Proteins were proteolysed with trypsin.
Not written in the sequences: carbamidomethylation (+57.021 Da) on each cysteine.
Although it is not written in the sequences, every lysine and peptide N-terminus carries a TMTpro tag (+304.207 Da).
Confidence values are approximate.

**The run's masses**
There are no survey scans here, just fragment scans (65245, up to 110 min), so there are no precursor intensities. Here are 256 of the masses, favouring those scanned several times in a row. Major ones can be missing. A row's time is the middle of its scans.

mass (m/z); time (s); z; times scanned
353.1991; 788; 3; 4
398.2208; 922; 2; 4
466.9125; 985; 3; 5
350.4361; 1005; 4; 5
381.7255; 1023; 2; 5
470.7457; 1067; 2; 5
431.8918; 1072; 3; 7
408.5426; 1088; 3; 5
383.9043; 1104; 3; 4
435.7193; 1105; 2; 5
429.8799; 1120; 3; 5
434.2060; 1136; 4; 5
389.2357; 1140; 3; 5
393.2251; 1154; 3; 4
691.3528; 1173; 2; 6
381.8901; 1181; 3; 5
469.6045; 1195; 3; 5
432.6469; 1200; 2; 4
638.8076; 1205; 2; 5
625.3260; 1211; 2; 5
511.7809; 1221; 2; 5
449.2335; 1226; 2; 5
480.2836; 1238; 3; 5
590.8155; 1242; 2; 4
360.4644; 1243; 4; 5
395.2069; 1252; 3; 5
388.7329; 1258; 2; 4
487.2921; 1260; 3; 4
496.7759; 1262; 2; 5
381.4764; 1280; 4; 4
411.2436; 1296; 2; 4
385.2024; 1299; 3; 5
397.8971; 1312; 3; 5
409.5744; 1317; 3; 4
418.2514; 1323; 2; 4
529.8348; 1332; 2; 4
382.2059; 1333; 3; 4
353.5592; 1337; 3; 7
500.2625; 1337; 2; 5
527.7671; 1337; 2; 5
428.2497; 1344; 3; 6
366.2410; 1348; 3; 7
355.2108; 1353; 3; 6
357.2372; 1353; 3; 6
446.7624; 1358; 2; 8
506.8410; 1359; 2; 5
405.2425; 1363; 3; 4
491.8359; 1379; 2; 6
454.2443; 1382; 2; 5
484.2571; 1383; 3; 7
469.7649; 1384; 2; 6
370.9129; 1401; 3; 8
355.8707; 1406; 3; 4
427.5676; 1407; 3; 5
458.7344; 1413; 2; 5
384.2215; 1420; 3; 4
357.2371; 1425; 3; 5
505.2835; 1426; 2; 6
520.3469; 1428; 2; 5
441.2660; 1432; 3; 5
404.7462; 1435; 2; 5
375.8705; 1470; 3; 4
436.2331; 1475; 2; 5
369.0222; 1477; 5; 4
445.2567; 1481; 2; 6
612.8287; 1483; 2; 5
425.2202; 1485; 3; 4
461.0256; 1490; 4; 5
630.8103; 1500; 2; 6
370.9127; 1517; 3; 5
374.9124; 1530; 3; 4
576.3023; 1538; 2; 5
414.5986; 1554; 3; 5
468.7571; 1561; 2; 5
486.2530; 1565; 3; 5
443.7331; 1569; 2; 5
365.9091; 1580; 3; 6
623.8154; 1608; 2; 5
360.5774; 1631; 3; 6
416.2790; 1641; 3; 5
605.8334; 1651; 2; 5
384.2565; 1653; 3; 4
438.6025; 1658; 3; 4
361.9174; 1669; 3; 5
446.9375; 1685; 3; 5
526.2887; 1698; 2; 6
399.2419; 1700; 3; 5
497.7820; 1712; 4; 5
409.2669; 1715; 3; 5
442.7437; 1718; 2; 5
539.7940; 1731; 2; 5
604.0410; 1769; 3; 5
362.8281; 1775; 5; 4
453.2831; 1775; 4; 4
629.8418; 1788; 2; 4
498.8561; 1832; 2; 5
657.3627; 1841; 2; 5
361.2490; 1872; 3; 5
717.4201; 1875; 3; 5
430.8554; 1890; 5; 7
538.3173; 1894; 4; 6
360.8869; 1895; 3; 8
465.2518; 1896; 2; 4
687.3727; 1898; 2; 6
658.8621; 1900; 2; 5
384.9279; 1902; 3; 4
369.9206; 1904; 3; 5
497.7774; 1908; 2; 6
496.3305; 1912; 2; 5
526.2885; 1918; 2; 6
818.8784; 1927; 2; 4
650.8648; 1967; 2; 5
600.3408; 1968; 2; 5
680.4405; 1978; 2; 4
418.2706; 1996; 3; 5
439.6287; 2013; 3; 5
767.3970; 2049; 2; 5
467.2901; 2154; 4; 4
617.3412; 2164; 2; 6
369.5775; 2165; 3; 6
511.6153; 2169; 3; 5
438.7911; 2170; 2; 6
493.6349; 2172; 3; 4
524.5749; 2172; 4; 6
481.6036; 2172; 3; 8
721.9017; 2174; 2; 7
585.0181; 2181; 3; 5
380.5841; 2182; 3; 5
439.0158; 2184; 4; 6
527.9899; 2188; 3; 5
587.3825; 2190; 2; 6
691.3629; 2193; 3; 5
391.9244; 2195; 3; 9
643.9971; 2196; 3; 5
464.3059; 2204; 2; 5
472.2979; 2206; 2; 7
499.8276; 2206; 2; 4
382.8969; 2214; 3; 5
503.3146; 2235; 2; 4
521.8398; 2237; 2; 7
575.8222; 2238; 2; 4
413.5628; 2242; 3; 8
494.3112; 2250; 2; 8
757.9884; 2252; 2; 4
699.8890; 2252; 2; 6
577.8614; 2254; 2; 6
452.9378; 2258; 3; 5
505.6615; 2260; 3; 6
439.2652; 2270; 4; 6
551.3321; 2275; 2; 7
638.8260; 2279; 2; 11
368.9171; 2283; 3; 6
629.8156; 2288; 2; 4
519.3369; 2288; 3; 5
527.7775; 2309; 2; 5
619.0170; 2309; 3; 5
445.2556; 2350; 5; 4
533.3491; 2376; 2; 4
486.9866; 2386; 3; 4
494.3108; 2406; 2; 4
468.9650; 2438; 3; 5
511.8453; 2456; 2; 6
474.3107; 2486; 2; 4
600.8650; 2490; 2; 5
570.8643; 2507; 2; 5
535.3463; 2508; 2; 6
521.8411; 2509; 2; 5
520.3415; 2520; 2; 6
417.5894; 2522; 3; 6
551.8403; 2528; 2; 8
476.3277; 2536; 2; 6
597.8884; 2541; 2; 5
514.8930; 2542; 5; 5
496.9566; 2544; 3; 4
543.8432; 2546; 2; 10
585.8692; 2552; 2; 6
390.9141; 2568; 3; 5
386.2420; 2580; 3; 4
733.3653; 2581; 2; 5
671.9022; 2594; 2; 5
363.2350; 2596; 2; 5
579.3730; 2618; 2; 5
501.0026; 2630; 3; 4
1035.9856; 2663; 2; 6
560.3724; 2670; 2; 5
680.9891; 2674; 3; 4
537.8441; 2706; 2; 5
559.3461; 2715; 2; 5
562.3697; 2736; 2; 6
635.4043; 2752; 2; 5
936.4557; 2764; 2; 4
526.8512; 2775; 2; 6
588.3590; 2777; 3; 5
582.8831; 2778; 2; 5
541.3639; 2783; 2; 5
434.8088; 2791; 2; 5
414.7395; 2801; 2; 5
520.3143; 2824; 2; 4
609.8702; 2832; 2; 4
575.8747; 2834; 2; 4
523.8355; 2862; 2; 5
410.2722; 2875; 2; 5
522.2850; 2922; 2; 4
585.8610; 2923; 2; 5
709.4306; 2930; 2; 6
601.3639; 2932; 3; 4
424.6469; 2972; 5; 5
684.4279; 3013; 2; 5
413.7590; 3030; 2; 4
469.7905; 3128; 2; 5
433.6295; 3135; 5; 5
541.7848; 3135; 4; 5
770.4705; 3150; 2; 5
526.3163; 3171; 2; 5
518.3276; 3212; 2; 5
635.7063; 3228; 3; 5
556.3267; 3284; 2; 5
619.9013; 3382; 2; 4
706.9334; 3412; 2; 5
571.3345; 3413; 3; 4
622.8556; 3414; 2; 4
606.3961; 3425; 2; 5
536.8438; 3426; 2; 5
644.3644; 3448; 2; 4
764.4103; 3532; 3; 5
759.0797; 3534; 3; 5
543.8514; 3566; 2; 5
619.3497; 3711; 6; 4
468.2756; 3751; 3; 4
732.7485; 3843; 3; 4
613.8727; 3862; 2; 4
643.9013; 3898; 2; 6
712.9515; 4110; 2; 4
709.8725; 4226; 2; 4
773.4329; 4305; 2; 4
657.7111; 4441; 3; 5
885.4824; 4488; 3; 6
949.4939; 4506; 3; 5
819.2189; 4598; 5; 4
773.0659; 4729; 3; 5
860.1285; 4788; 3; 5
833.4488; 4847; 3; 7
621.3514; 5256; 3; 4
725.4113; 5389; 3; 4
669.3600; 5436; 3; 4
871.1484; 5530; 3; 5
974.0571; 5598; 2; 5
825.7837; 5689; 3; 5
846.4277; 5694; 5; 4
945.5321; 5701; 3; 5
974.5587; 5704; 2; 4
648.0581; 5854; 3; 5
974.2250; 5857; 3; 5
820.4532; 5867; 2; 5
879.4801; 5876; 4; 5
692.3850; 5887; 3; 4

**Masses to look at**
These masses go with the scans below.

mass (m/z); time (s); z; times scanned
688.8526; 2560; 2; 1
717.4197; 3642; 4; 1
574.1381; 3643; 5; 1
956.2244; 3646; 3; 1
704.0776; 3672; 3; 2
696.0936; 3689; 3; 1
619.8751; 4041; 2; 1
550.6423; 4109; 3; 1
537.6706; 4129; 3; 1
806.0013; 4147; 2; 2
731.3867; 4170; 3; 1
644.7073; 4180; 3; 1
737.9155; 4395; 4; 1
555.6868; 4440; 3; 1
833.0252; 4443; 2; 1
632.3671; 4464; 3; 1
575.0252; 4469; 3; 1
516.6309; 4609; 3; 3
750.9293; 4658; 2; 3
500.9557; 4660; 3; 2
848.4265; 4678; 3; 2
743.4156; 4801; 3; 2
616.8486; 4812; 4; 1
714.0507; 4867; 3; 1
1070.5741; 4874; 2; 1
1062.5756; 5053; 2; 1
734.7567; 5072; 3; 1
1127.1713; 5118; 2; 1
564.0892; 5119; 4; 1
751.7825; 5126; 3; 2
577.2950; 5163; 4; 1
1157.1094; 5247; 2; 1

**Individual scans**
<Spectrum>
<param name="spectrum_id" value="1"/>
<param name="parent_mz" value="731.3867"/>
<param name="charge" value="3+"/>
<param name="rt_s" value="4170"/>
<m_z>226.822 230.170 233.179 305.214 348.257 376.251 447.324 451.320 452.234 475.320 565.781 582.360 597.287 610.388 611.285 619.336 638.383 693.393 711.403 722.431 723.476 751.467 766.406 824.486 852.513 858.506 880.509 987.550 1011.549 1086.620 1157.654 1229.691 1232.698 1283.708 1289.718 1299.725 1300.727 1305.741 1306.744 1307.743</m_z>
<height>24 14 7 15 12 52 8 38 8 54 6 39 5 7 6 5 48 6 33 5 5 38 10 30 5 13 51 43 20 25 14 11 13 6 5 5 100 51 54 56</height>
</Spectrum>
Proposed sequence: GGEAFHTGCIPFYK [0.90]
Fragment assignments: 305.214 whole tag, 451.320 y1, 452.234 b6++, 611.285 b9++, 619.336 b4, 766.406 b5, 858.506 y4
Likely also present: AVYLEMK, charge 2, m/z 731.44; its peaks: 475.320 b2, 582.360 y2, 638.383 b3, 711.403 y3, 751.467 b4, 824.486 y4, 880.509 b5, 987.550 y5, 1011.549 b6, 1086.620 y6

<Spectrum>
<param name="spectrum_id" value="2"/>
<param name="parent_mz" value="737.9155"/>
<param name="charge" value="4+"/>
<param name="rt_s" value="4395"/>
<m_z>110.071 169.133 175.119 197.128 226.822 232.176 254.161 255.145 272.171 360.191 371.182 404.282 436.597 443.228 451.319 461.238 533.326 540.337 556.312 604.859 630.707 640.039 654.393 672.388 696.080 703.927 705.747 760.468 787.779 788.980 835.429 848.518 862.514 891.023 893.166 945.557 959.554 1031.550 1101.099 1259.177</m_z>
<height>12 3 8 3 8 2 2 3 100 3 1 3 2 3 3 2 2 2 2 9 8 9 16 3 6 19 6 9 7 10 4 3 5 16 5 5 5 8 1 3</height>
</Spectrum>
Proposed sequence: VENKEVVIGFGHPVYTIADPR [0.99]
Fragment assignments: 110.071 Imm-H, 169.133 int(PV-CO), 175.119 y1, 197.128 int(PV), 254.161 y2-H2O, 255.145 y2-NH3, 272.171 y2, 360.191 int(PVY), 404.282 b1, 461.238 int(PVYT), 533.326 b2, 540.337 b4++, 604.859 b5++, 640.039 b12+++, 654.393 b6++, 672.388 b13+++, 703.927 b7++, 760.468 b8++, 788.980 b9++, 835.429 y7, 862.514 b10++, 891.023 b11++, 893.166 b19+++, 959.554 b12++, 1031.550 y9

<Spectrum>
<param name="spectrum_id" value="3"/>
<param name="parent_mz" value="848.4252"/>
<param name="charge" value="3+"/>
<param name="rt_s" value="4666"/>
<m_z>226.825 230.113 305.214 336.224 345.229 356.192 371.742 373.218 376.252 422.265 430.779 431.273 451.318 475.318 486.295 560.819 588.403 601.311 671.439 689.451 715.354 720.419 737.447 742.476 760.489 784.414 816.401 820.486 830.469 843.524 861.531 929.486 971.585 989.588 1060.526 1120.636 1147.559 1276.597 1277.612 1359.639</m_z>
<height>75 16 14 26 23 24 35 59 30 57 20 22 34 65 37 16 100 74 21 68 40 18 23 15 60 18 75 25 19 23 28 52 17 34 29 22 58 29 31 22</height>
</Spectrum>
Proposed sequence: AVITATQMM[Oxidation]ESMITNPMPTR [0.98]
Fragment assignments: 230.113 int(TQ), 305.214 whole tag, 356.192 y3-NH3, 373.218 y3, 376.252 b1, 475.318 b2, 588.403 b3, 601.311 y5, 671.439 b4-H2O, 689.451 b4, 715.354 y6, 742.476 b5-H2O, 760.489 b5, 816.401 y7, 843.524 b6-H2O, 861.531 b6, 929.486 y8, 971.585 b7-H2O, 989.588 b7, 1060.526 y9, 1120.636 b8, 1147.559 y10, 1276.597 y11, 1277.612 y11 iso1, 1359.639 y12-CH4SO

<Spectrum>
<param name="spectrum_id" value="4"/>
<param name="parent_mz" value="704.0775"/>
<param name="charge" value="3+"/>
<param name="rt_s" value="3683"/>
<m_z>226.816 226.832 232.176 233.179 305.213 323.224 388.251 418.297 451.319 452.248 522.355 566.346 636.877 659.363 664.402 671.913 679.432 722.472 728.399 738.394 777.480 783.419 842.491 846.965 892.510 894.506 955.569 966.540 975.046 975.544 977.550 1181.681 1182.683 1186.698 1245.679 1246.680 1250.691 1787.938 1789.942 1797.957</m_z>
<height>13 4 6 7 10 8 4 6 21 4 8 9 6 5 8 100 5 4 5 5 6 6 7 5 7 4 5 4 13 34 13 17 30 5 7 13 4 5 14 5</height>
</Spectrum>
Proposed sequence: LM[Oxidation]NSRVPVEEALK [0.45]
Fragment assignments: 305.213 whole tag, 418.297 b1, 451.319 y1, 664.402 y9-NH3++, 738.394 b10++, 846.965 y12++

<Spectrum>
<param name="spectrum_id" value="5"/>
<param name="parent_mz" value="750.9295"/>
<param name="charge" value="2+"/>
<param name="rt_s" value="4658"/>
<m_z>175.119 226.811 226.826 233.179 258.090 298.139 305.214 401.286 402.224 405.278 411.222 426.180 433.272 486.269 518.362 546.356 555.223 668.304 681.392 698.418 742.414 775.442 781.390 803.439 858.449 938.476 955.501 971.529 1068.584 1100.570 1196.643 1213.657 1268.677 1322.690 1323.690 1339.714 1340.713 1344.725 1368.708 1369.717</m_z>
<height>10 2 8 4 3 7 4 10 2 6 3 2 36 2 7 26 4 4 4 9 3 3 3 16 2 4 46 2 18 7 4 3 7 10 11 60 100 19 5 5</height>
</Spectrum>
Proposed sequence: QLPCPAELLR [0.99]
Fragment assignments: 175.119 y1, 258.090 int(PC), 298.139 int(PAE), 305.214 whole tag, 401.286 y3, 405.278 a1, 411.222 int(PAEL), 426.180 int(PCPA), 433.272 b1, 518.362 a2, 546.356 b2, 555.223 int(PCPAE), 668.304 int(PCPAEL), 681.392 y6-NH3, 698.418 y6, 742.414 prec-NH3++, 775.442 a4, 803.439 b4, 858.449 y7, 938.476 y8-NH3, 955.501 y8, 971.529 b6, 1068.584 y9, 1100.570 b7, 1213.657 b8

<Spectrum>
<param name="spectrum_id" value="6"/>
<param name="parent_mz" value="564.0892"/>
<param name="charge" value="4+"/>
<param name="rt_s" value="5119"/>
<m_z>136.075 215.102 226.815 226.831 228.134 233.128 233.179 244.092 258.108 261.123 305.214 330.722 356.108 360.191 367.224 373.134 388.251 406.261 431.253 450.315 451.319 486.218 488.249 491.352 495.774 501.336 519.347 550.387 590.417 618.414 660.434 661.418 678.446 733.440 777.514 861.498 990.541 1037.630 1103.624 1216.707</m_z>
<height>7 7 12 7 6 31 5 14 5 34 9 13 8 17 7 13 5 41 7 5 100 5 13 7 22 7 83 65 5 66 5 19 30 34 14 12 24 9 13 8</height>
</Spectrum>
Proposed sequence: TIVDQELLPYVQVK [0.99]
Fragment assignments: 136.075 Imm-Y, 215.102 int(VD), 228.134 int(VQ), 233.128 int(PY-CO), 244.092 int(DQ), 258.108 int(QE), 261.123 int(PY), 305.214 whole tag, 360.191 int(PYV), 373.134 int(DQE), 406.261 b1, 451.319 y1, 486.218 int(DQEL), 488.249 int(PYVQ), 491.352 a2, 501.336 b2-H2O, 519.347 b2, 550.387 y2, 590.417 a3, 618.414 b3, 660.434 y3-H2O, 661.418 y3-NH3, 678.446 y3, 733.440 b4, 777.514 y4, 861.498 b5, 990.541 b6, 1037.630 y6, 1103.624 b7, 1216.707 b8

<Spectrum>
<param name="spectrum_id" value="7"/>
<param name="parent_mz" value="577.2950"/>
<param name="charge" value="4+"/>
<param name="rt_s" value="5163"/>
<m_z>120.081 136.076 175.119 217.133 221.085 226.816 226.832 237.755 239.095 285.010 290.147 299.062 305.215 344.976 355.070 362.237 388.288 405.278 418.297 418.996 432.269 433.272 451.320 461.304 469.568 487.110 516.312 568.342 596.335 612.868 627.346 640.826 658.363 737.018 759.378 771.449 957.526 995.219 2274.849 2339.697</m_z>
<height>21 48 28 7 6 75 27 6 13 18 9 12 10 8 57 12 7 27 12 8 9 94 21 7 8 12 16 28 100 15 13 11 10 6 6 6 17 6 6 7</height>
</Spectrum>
Proposed sequence: no confident match

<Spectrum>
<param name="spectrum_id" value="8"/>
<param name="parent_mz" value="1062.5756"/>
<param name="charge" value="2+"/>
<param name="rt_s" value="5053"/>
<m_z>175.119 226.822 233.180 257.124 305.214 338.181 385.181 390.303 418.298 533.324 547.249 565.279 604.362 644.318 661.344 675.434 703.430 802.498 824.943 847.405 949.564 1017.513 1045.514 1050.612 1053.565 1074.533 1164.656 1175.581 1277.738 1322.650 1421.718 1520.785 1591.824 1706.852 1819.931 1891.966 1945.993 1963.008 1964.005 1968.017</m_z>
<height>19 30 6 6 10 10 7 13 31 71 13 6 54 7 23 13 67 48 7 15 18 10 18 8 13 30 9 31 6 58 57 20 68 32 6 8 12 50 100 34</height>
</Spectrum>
Proposed sequence: LDAVVFTGGIGENAAMVR [0.99]
Fragment assignments: 175.119 y1, 257.124 int(NAA), 305.214 whole tag, 390.303 a1, 418.298 b1, 533.324 b2, 604.362 b3, 644.318 y6-NH3, 661.344 y6, 675.434 a4, 703.430 b4, 802.498 b5, 847.405 y8, 949.564 b6, 1017.513 y10, 1050.612 b7, 1053.565 prec-H2O++, 1074.533 y11, 1164.656 b9, 1175.581 y12, 1277.738 b10, 1322.650 y13, 1421.718 y14, 1520.785 y15, 1591.824 y16, 1706.852 y17

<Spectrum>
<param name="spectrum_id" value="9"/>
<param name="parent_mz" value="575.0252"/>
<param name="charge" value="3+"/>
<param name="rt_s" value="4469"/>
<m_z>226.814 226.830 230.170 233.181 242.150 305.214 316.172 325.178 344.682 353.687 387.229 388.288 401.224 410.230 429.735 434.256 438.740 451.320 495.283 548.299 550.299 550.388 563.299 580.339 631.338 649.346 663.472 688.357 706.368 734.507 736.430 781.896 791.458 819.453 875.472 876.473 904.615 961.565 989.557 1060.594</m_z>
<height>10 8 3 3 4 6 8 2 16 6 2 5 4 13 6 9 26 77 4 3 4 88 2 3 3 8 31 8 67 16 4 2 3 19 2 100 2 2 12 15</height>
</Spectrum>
Proposed sequence: EGGTGLGLAIVK [0.99]
Fragment assignments: 242.150 int(GLA), 305.214 whole tag, 434.256 b1, 451.320 y1, 548.299 b3, 550.388 y2, 631.338 b4-H2O, 649.346 b4, 663.472 y3, 688.357 b5-H2O, 706.368 b5, 734.507 y4, 791.458 a6, 819.453 b6, 876.473 b7, 904.615 y6, 961.565 a8, 989.557 b8, 1060.594 b9

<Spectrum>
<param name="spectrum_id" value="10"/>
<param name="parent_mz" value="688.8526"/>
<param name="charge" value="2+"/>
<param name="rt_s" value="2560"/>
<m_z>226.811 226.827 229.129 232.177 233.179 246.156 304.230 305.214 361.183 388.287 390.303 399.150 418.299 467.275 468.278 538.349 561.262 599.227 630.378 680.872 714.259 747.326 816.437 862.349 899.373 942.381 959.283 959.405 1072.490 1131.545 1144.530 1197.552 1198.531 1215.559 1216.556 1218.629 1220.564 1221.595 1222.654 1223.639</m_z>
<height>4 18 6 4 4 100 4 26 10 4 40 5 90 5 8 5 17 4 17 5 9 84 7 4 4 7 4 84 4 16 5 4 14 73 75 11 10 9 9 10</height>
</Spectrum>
Proposed sequence: IPDGQ[Deamidated]AEDAR [0.98]
Fragment assignments: 229.129 y2-NH3, 246.156 y2, 305.214 whole tag, 361.183 y3, 390.303 a1, 399.150 int(PDGQ[Deamidated]), 418.299 b1, 561.262 y5, 599.227 int(PDGQ[Deamidated]AE), 630.378 b3, 747.326 y7, 816.437 b5, 862.349 y8, 942.381 y9-NH3, 959.405 y9, 1131.545 b8

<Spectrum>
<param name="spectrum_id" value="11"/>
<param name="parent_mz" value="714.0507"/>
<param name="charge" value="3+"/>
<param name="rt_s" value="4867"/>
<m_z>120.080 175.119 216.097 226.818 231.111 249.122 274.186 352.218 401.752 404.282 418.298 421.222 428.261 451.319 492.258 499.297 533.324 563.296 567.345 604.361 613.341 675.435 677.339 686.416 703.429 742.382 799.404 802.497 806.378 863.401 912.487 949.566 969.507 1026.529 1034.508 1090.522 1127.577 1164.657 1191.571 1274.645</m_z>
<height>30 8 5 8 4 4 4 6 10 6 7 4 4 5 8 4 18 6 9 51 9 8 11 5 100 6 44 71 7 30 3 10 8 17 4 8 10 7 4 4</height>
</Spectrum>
Against scan 8, the neutral mass is about 15.99 Da heavier. Shared peaks include that scan's b1, b2, b3, b4, b5, b6, b9 and y1. Shifted by that mass: scan 8's y6 to 677.339, y8 to 863.401, y11 to 1090.522, y12 to 1191.571.
Proposed sequence: LDAVVFTGGIGENAAM[Oxidation]VR [0.99]
Fragment assignments: 120.080 Imm-F, 175.119 y1, 216.097 int(TGG), 231.111 int(FT-H2O), 249.122 int(FT), 274.186 y2, 418.298 b1, 421.222 y3, 428.261 y4-CH4SO, 492.258 y4, 499.297 y5-CH4SO, 533.324 b2, 563.296 y5, 604.361 b3, 613.341 y6-CH4SO, 675.435 a4, 677.339 y6, 703.429 b4, 742.382 y7-CH4SO, 799.404 y8-CH4SO, 802.497 b5, 806.378 y7, 863.401 y8, 912.487 y9-CH4SO, 949.566 b6, 969.507 y10-CH4SO, 1026.529 y11-CH4SO, 1090.522 y11, 1127.577 y12-CH4SO, 1164.657 b9, 1191.571 y12, 1274.645 y13-CH4SO

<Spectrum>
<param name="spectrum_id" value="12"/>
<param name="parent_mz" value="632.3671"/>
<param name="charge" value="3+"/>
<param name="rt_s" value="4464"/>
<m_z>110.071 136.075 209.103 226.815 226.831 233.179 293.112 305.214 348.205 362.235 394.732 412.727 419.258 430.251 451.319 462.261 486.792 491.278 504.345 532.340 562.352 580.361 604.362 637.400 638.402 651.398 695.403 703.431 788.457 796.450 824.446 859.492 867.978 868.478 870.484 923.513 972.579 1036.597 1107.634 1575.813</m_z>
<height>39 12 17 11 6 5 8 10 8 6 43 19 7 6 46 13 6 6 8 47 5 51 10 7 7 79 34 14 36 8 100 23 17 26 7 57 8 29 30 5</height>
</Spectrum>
Proposed sequence: GGIYEVLAHAEK [0.99]
Fragment assignments: 110.071 Imm-H, 136.075 Imm-Y, 209.103 int(AH), 293.112 int(YE), 305.214 whole tag, 362.235 b1, 394.732 y4++, 419.258 b2, 430.251 y5++, 451.319 y1, 486.792 y6++, 504.345 a3, 532.340 b3, 562.352 y2-H2O, 580.361 y2, 651.398 y3, 695.403 b4, 788.457 y4, 796.450 a5, 824.446 b5, 859.492 y5, 923.513 b6, 972.579 y6, 1036.597 b7, 1107.634 b8

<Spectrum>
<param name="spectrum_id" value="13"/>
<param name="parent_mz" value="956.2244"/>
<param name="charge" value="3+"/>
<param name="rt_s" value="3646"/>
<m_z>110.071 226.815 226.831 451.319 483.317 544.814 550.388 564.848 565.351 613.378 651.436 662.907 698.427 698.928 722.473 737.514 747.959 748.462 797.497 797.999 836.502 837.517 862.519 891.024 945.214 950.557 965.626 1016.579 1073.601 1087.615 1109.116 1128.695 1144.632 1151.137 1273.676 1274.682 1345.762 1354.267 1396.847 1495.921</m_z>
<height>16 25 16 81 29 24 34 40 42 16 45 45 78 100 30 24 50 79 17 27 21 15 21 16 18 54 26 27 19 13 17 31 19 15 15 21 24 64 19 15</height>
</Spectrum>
Proposed sequence: KVEYPVAVVEGHNNATVK [0.99]
Fragment assignments: 110.071 Imm-H, 451.319 y1, 483.317 b3++, 550.388 y2, 564.848 b4++, 565.351 b4++ iso1, 613.378 b5++, 651.436 y3, 662.907 b6++, 698.427 b7++, 698.928 b7++ iso1, 722.473 y4, 737.514 b1, 747.959 b8++, 748.462 b8++ iso1, 797.497 b9++, 797.999 b9++ iso1, 950.557 y6, 965.626 b3, 1087.615 y7, 1128.695 b4, 1144.632 y8, 1273.676 y9, 1274.682 y9 iso1

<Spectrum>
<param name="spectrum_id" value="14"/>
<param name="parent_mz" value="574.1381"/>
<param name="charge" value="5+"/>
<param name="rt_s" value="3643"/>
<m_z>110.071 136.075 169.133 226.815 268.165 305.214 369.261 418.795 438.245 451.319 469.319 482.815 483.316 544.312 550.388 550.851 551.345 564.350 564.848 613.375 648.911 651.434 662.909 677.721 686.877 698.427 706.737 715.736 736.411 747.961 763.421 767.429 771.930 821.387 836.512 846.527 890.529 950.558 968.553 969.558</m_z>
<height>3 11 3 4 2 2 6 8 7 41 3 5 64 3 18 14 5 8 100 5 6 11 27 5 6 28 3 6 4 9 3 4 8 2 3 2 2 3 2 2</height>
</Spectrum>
Same neutral mass as scan 13, at another charge and at about the same time. Shared peaks include that scan's b5++, b6++, b7++, b8++, y1, y2, y3 and y6.
Proposed sequence: KVEYPVAVVEGHNNATVK [0.99]
Fragment assignments: 110.071 Imm-H, 136.075 Imm-Y, 268.165 int(PVA), 305.214 whole tag, 369.261 b1++, 418.795 b2++, 451.319 y1, 483.316 b3++, 544.312 y7++, 550.388 y2, 564.848 b4++, 613.375 b5++, 651.434 y3, 662.909 b6++, 677.721 b13+++, 686.877 y10++, 698.427 b7++, 715.736 b14+++, 736.411 y11++, 747.961 b8++, 763.421 y12-NH3++, 771.930 y12++, 836.512 y5, 890.529 b11++, 950.558 y6

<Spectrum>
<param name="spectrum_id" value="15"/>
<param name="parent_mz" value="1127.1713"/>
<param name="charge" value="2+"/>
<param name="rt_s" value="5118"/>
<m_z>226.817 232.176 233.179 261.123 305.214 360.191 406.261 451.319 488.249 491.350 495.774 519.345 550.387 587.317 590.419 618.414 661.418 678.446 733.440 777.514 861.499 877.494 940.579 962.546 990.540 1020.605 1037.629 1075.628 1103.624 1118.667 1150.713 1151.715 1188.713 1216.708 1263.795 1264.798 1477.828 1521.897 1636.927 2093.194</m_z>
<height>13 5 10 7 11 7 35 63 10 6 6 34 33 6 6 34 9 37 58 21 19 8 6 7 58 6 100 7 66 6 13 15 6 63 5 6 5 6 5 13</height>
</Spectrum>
The same neutral mass as scan 6, at another charge and at about the same time. Shared peaks include that scan's b6, b7, b8, y1, y2, y3, y4 and y6.
Proposed sequence: TIVDQELLPYVQVK [0.99]
Fragment assignments: 261.123 int(PY), 305.214 whole tag, 360.191 int(PYV), 406.261 b1, 451.319 y1, 488.249 int(PYVQ), 491.350 a2, 519.345 b2, 550.387 y2, 587.317 int(PYVQV), 590.419 a3, 618.414 b3, 661.418 y3-NH3, 678.446 y3, 733.440 b4, 777.514 y4, 861.499 b5, 940.579 y5, 962.546 a6, 990.540 b6, 1020.605 y6-NH3, 1037.629 y6, 1075.628 a7, 1103.624 b7, 1150.713 y7, 1151.715 y7 iso1, 1188.713 a8, 1216.708 b8, 1263.795 y8, 1264.798 y8 iso1

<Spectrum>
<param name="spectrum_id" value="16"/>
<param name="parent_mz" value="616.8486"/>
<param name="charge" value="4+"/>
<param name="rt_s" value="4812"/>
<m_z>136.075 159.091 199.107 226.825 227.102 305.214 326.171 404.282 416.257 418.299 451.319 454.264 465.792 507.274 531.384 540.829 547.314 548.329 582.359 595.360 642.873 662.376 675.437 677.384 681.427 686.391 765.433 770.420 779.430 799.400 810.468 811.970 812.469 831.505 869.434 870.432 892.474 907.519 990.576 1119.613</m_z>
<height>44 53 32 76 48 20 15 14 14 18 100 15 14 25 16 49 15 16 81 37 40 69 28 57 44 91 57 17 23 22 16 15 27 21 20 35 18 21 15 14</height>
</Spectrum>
Proposed sequence: VEDKFGSWPEVMK [0.99]
Fragment assignments: 159.091 Imm-W, 199.107 int(PE-CO), 227.102 int(PE), 305.214 whole tag, 326.171 int(PEV), 404.282 b1, 451.319 y1, 454.264 y5++, 540.829 b4++, 582.359 y2, 642.873 b6++, 677.384 b7-H2O++, 681.427 y3, 686.391 b7++, 770.420 b8-H2O++, 779.430 b8++, 810.468 y4, 892.474 b10++, 907.519 y5

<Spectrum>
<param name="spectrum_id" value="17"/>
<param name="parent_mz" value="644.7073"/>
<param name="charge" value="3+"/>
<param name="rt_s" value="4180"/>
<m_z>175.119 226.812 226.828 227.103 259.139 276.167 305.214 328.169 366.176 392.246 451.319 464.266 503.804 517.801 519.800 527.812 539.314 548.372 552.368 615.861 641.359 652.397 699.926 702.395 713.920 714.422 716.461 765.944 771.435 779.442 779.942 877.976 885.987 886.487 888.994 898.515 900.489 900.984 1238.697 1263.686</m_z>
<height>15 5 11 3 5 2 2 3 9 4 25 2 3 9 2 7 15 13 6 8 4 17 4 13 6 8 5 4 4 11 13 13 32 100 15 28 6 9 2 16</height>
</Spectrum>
Proposed sequence: SFIPERPVPVMVTR [0.99]
Fragment assignments: 175.119 y1, 259.139 y2-NH3, 276.167 y2, 305.214 whole tag, 328.169 int(PVM), 392.246 b1, 517.801 b6++, 527.812 y9++, 539.314 b2, 615.861 b8++, 652.397 b3, 702.395 y6, 713.920 b10++, 714.422 b10++ iso1, 779.442 b11++, 779.942 b11++ iso1, 898.515 y8, 1263.686 y11-NH3

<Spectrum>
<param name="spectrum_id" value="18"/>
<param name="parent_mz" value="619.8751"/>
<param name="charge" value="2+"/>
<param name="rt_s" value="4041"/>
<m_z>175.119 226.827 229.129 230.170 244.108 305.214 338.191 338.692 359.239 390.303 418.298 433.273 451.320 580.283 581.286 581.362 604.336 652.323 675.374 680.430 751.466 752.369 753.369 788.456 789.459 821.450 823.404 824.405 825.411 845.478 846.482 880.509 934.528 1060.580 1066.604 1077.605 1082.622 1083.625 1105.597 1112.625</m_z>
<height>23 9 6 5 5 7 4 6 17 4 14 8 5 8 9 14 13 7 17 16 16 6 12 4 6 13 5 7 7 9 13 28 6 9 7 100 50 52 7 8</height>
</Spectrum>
Proposed sequence: LYVAEIAR [0.99]
Fragment assignments: 175.119 y1, 229.129 y2-NH3, 305.214 whole tag, 359.239 y3, 390.303 a1, 418.298 b1, 581.362 b2, 680.430 b3, 751.466 b4, 821.450 y7, 880.509 b5
Likely also present: QGNALGWATAGGSGFR, charge 3, m/z 618.66; its peaks: 580.283 y6, 604.336 b3, 675.374 b4, 752.369 y8, 788.456 b5, 823.404 y9, 845.478 b6

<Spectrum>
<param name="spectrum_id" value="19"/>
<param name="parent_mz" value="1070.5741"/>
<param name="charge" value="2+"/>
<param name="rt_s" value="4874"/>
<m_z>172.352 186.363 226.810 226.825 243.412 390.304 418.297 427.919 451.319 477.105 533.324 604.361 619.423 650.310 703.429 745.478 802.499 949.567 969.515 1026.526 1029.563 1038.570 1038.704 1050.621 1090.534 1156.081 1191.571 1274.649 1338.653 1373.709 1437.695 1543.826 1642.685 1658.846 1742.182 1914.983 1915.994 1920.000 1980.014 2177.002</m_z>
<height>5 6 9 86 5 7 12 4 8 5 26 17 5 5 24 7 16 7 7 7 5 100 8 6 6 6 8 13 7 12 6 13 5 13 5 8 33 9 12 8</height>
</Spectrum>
Same neutral mass as scan 11, at another charge and at about the same time. Recurring here: that scan's b1, b2, b3, b4, b5, b6, y11 and y12.
Proposed sequence: LDAVVFTGGIGENAAM[Oxidation]VR [0.90]
Fragment assignments: 390.304 a1, 418.297 b1, 533.324 b2, 604.361 b3, 703.429 b4, 802.499 b5, 949.567 b6, 969.515 y10-CH4SO, 1026.526 y11-CH4SO, 1038.570 prec-CH4SO++, 1050.621 b7, 1090.534 y11, 1191.571 y12, 1274.649 y13-CH4SO, 1338.653 y13, 1373.709 y14-CH4SO, 1543.826 y16-CH4SO, 1658.846 y17-CH4SO

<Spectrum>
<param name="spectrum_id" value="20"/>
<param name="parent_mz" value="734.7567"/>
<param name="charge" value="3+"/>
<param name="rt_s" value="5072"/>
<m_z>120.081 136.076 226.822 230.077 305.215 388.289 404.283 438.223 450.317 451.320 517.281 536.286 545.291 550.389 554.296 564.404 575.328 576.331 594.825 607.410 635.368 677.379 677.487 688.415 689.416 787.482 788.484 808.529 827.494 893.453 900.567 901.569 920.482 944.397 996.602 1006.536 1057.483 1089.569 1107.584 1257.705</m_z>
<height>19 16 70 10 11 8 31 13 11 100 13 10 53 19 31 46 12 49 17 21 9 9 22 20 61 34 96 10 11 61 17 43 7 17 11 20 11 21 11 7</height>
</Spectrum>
Proposed sequence: VTGDTDITVSTMLLK [0.99]
Fragment assignments: 305.215 whole tag, 404.283 b1, 451.320 y1, 564.404 y2, 677.379 b4, 677.487 y3, 808.529 y4, 893.453 b6, 996.602 y6, 1006.536 b7, 1089.569 b8-H2O, 1107.584 b8

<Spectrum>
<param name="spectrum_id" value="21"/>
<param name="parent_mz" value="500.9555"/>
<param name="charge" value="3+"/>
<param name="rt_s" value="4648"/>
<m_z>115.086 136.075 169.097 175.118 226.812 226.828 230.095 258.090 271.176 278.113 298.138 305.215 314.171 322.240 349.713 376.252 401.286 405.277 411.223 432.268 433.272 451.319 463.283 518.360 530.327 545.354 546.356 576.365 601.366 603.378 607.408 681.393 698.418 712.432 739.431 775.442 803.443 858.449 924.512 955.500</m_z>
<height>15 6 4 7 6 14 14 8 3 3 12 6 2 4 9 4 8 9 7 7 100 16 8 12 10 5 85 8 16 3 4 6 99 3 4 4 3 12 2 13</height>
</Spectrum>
Same neutral mass as scan 5, in a different charge state and at about the same time. Shared peaks include scan 5's b1, b2, b4, y1, y3, y6, y7 and y8.
Proposed sequence: QLPCPAELLR [0.99]
Fragment assignments: 169.097 int(PA), 175.118 y1, 230.095 int(PC-CO), 258.090 int(PC), 271.176 y2-NH3, 298.138 int(PAE), 305.215 whole tag, 314.171 int(AEL), 349.713 y6++, 401.286 y3, 405.277 a1, 411.223 int(PAEL), 433.272 b1, 518.360 a2, 530.327 y4, 546.356 b2, 601.366 y5, 681.393 y6-NH3, 698.418 y6, 775.442 a4, 803.443 b4, 858.449 y7, 955.500 y8

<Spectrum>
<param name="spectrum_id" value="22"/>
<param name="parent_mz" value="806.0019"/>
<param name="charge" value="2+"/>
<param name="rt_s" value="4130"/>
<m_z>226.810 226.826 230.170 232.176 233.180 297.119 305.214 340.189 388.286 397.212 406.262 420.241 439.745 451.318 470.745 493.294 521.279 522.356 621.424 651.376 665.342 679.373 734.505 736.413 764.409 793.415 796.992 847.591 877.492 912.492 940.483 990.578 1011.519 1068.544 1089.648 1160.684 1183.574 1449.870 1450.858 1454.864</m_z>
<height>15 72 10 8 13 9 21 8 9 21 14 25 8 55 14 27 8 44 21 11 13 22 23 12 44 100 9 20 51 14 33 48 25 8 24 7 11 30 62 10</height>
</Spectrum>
Proposed sequence: DTSGVLLVAK [0.99]
Fragment assignments: 305.214 whole tag, 420.241 b1, 451.318 y1, 493.294 a2, 522.356 y2, 621.424 y3, 665.342 b4, 734.505 y4, 736.413 a5, 764.409 b5, 796.992 prec-H2O++, 847.591 y5, 877.492 b6, 990.578 b7, 1089.648 b8, 1160.684 b9

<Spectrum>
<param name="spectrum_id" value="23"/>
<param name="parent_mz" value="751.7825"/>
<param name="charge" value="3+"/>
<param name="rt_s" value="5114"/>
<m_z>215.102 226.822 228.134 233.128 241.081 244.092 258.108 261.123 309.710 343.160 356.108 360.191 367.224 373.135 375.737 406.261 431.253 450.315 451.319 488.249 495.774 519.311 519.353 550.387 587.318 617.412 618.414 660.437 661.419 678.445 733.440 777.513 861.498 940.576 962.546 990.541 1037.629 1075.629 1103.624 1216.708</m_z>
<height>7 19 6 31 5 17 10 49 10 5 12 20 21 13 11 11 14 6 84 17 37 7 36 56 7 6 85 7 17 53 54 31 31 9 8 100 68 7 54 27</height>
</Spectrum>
Same neutral mass as scan 6, in a different charge state and at about the same time. Recurring here: scan 6's b6, b7, b8, y1, y2, y3, y4 and y6.
Proposed sequence: TIVDQELLPYVQVK [0.99]
Fragment assignments: 215.102 int(VD), 228.134 int(VQ), 233.128 int(PY-CO), 244.092 int(DQ), 258.108 int(QE), 261.123 int(PY), 343.160 int(VDQ), 360.191 int(PYV), 373.135 int(DQE), 406.261 b1, 451.319 y1, 488.249 int(PYVQ), 550.387 y2, 587.318 int(PYVQV), 618.414 b3, 660.437 y3-H2O, 661.419 y3-NH3, 678.445 y3, 733.440 b4, 777.513 y4, 861.498 b5, 940.576 y5, 962.546 a6, 990.541 b6, 1037.629 y6, 1075.629 a7, 1103.624 b7, 1216.708 b8

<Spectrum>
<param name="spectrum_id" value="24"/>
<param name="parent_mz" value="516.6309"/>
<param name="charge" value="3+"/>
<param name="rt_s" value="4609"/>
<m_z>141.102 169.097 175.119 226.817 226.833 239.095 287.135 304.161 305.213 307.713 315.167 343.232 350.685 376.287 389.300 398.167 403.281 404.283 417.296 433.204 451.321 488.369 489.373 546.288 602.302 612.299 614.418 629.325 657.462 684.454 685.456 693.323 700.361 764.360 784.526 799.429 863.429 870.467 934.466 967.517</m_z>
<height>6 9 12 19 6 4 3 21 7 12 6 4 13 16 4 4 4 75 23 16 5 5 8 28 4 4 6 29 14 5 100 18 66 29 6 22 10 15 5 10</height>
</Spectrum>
Proposed sequence: VLPAVAM[Oxidation]LEER [0.99]
Fragment assignments: 141.102 int(PA-CO), 169.097 int(PA), 175.119 y1, 287.135 y2-NH3, 304.161 y2, 305.213 whole tag, 376.287 a1, 404.283 b1, 433.204 y3, 489.373 a2, 546.288 y4, 614.418 b3, 629.325 y5-CH4SO, 657.462 a4, 685.456 b4, 693.323 y5, 700.361 y6-CH4SO, 764.360 y6, 784.526 b5, 799.429 y7-CH4SO, 863.429 y7, 870.467 y8-CH4SO, 934.466 y8, 967.517 y9-CH4SO

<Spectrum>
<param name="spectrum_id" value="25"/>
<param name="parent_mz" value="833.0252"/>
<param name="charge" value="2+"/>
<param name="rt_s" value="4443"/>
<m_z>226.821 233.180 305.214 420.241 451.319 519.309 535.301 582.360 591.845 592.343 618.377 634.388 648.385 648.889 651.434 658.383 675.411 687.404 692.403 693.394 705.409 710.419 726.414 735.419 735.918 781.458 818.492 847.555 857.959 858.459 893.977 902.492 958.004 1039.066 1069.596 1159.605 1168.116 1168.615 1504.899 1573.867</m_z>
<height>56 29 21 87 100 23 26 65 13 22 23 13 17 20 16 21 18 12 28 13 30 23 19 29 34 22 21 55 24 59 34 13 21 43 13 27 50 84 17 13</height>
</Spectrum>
Proposed sequence: DVVSIPVTVK [0.99]
Fragment assignments: 305.214 whole tag, 420.241 b1, 451.319 y1, 519.309 b2, 618.377 b3, 651.434 y3, 687.404 b4-H2O, 705.409 b4, 818.492 b5, 847.555 y5
Likely also present: DVRPPAELISSMNAQMK, charge 3, m/z 832.46; its peaks: 582.360 y2, 675.411 b3, 710.419 y3, 781.458 y4, 1069.596 b7

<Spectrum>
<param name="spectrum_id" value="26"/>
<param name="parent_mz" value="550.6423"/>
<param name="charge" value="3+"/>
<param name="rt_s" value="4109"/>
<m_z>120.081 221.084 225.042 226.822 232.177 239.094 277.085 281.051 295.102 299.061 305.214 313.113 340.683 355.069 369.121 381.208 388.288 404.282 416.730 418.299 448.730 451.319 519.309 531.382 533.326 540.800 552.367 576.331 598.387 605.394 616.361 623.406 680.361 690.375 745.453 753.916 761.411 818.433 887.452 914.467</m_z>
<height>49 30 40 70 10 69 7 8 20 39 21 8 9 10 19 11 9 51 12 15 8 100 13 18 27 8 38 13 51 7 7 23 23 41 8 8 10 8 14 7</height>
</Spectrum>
Proposed sequence: VN[Deamidated]GNAGSFFK [0.99]
Fragment assignments: 120.081 Imm-F, 305.214 whole tag, 404.282 b1, 451.319 y1, 519.309 b2, 576.331 b3, 598.387 y2, 690.375 b4, 745.453 y3, 761.411 b5, 818.433 b6, 887.452 b7-H2O

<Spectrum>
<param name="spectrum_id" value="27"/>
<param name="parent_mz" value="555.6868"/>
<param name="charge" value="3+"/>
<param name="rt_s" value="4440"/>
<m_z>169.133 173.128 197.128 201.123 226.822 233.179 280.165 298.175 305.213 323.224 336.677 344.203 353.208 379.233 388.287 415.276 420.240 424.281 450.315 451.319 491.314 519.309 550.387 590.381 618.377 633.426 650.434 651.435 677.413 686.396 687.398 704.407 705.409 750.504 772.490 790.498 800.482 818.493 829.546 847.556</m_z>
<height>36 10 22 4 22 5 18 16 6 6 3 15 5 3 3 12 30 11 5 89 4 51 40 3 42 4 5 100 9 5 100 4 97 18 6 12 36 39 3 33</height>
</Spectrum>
The same neutral mass as scan 25, in a different charge state and at about the same time. The peaks in common include that scan's b1, b2, b3, b4, b5, y1, y3 and y5.
Proposed sequence: DVVSIPVTVK [0.99]
Fragment assignments: 169.133 int(PV-CO), 173.128 int(SI-CO), 197.128 int(PV), 201.123 int(SI), 280.165 int(SIP-H2O), 298.175 int(SIP), 305.213 whole tag, 415.276 y5-H2O++, 420.240 b1, 424.281 y5++, 451.319 y1, 491.314 a2, 519.309 b2, 550.387 y2, 590.381 a3, 618.377 b3, 633.426 y3-H2O, 651.435 y3, 677.413 a4, 687.398 b4-H2O, 705.409 b4, 750.504 y4, 790.498 a5, 800.482 b5-H2O, 818.493 b5, 829.546 y5-H2O, 847.556 y5

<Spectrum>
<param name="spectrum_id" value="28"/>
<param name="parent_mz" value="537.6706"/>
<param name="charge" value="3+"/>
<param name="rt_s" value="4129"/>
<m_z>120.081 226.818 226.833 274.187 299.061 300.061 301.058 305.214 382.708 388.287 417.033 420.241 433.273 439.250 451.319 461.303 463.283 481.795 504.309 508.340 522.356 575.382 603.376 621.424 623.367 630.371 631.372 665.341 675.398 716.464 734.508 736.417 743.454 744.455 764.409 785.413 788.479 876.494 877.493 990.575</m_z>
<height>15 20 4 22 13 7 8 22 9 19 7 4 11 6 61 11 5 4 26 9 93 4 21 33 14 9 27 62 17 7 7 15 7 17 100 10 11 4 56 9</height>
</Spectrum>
Same neutral mass as scan 22, at another charge and at about the same time. The peaks in common include scan 22's b4, b5, b6, b7, y1, y2, y3 and y4.
Proposed sequence: DTSGVLLVAK [0.99]
Fragment assignments: 305.214 whole tag, 420.241 b1, 451.319 y1, 522.356 y2, 621.424 y3, 665.341 b4, 734.508 y4, 736.417 a5, 764.409 b5, 877.493 b6, 990.575 b7

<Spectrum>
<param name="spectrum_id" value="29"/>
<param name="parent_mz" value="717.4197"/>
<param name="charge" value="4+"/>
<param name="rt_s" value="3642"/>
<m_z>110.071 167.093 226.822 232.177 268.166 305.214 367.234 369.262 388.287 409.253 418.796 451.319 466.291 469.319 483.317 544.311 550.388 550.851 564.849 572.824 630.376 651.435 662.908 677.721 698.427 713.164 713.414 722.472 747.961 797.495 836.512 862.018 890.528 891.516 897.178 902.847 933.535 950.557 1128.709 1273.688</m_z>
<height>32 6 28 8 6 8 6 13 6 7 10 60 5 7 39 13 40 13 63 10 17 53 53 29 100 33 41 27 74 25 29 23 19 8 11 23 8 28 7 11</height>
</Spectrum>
Same neutral mass as scan 13, in a different charge state and at about the same time. Shared peaks include scan 13's b8++, b9++, y1, y2, y3, y4, y6 and y9.
Proposed sequence: KVEYPVAVVEGHNNATVK [0.99]
Fragment assignments: 110.071 Imm-H, 268.166 int(PVA), 305.214 whole tag, 367.234 int(PVAV), 369.262 b1++, 418.796 b2++, 451.319 y1, 483.317 b3++, 544.311 y7++, 550.388 y2, 564.849 b4++, 572.824 y8++, 651.435 y3, 662.908 b6++, 677.721 b13+++, 698.427 b7++, 713.164 prec-NH3++++, 713.414 prec-NH3++++ iso1, 722.472 y4, 747.961 b8++, 797.495 b9++, 836.512 y5, 862.018 b10++, 890.528 b11++, 933.535 y6-NH3, 950.557 y6, 1273.688 y9

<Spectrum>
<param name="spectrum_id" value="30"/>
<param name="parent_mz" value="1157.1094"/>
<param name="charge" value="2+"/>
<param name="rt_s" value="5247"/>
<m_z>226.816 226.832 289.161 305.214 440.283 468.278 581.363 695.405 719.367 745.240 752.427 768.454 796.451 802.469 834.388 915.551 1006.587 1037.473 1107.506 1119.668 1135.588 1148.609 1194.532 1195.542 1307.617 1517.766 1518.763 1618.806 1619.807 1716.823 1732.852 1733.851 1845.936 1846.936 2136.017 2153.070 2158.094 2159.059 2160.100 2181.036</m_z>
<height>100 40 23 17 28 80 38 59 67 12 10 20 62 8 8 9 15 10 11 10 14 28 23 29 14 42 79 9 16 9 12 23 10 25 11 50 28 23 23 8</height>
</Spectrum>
Proposed sequence: YLNTPIISAAMDTVTENR [0.99]
Fragment assignments: 289.161 y2, 305.214 whole tag, 440.283 a1, 468.278 b1, 581.363 b2, 695.405 b3, 719.367 y6, 768.454 a4, 796.451 b4, 834.388 y7, 1006.587 b6, 1107.506 y10, 1119.668 b7, 1194.532 y11, 1195.542 y11 iso1, 1307.617 y12, 1517.766 y14, 1618.806 y15, 1619.807 y15 iso1, 1732.852 y16, 1733.851 y16 iso1, 1845.936 y17

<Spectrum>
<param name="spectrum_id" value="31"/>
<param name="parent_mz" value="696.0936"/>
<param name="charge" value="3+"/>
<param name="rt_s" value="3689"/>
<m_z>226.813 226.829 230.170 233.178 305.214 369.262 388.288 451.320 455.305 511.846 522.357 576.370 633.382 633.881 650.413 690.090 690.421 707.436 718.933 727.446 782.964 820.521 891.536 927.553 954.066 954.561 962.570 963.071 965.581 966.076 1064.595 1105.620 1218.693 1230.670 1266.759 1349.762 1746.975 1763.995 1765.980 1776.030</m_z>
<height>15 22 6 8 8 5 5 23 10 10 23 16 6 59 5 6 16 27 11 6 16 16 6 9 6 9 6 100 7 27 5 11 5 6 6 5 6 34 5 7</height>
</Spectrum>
Proposed sequence: KATLEDLGQAK [0.99]
Fragment assignments: 305.214 whole tag, 369.262 b1++, 451.320 y1, 455.305 b3++, 511.846 b4++, 522.357 y2, 576.370 b5++, 633.881 b6++, 650.413 y3, 690.090 prec-H2O+++, 690.421 b7++, 707.436 y4, 718.933 b8++, 782.964 b9++, 820.521 y5, 1064.595 y7, 1266.759 b6, 1349.762 y10

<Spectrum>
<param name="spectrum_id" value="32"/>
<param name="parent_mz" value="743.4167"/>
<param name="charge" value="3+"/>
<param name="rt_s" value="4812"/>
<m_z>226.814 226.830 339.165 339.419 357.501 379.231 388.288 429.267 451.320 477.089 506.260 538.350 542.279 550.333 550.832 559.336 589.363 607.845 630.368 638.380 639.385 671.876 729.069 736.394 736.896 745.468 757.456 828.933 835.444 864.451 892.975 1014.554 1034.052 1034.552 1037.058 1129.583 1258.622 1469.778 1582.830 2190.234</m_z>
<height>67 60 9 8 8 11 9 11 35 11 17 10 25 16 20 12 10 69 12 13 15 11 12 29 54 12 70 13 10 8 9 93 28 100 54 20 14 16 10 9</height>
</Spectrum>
Proposed sequence: WRLPIEN[Deamidated]GAEPSATLIR [0.90]
Fragment assignments: 379.231 y7++, 429.267 b4++, 550.333 b6++, 550.832 b6++ iso1, 607.845 b7++, 630.368 b2-NH3, 671.876 b9++, 736.394 b10++, 757.456 y7, 1014.554 y10, 1129.583 y11, 1258.622 y12

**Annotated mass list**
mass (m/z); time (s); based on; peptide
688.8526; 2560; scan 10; IPDGQ[Deamidated]AEDAR
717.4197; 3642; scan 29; KVEYPVAVVEGHNNATVK
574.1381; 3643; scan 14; KVEYPVAVVEGHNNATVK
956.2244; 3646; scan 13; KVEYPVAVVEGHNNATVK
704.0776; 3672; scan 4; LM[Oxidation]NSRVPVEEALK (only a guess)
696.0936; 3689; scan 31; KATLEDLGQAK
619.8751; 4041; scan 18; LYVAEIAR
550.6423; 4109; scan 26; VN[Deamidated]GNAGSFFK
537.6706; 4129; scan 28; DTSGVLLVAK
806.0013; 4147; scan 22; DTSGVLLVAK
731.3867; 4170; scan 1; GGEAFHTGCIPFYK
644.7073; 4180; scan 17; SFIPERPVPVMVTR
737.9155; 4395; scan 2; VENKEVVIGFGHPVYTIADPR
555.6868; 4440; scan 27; DVVSIPVTVK
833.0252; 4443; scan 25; DVVSIPVTVK
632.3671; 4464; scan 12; GGIYEVLAHAEK
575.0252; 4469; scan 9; EGGTGLGLAIVK
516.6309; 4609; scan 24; VLPAVAM[Oxidation]LEER
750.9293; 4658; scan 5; QLPCPAELLR
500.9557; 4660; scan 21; QLPCPAELLR
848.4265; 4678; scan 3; AVITATQMM[Oxidation]ESMITNPMPTR
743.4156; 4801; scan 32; WRLPIEN[Deamidated]GAEPSATLIR
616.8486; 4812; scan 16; VEDKFGSWPEVMK
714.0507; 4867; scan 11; LDAVVFTGGIGENAAM[Oxidation]VR
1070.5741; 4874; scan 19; LDAVVFTGGIGENAAM[Oxidation]VR
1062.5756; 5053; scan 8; LDAVVFTGGIGENAAMVR
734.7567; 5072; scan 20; VTGDTDITVSTMLLK
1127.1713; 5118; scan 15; TIVDQELLPYVQVK
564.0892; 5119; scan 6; TIVDQELLPYVQVK
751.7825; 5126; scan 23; TIVDQELLPYVQVK
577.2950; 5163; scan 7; unassigned
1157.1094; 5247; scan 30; YLNTPIISAAMDTVTENR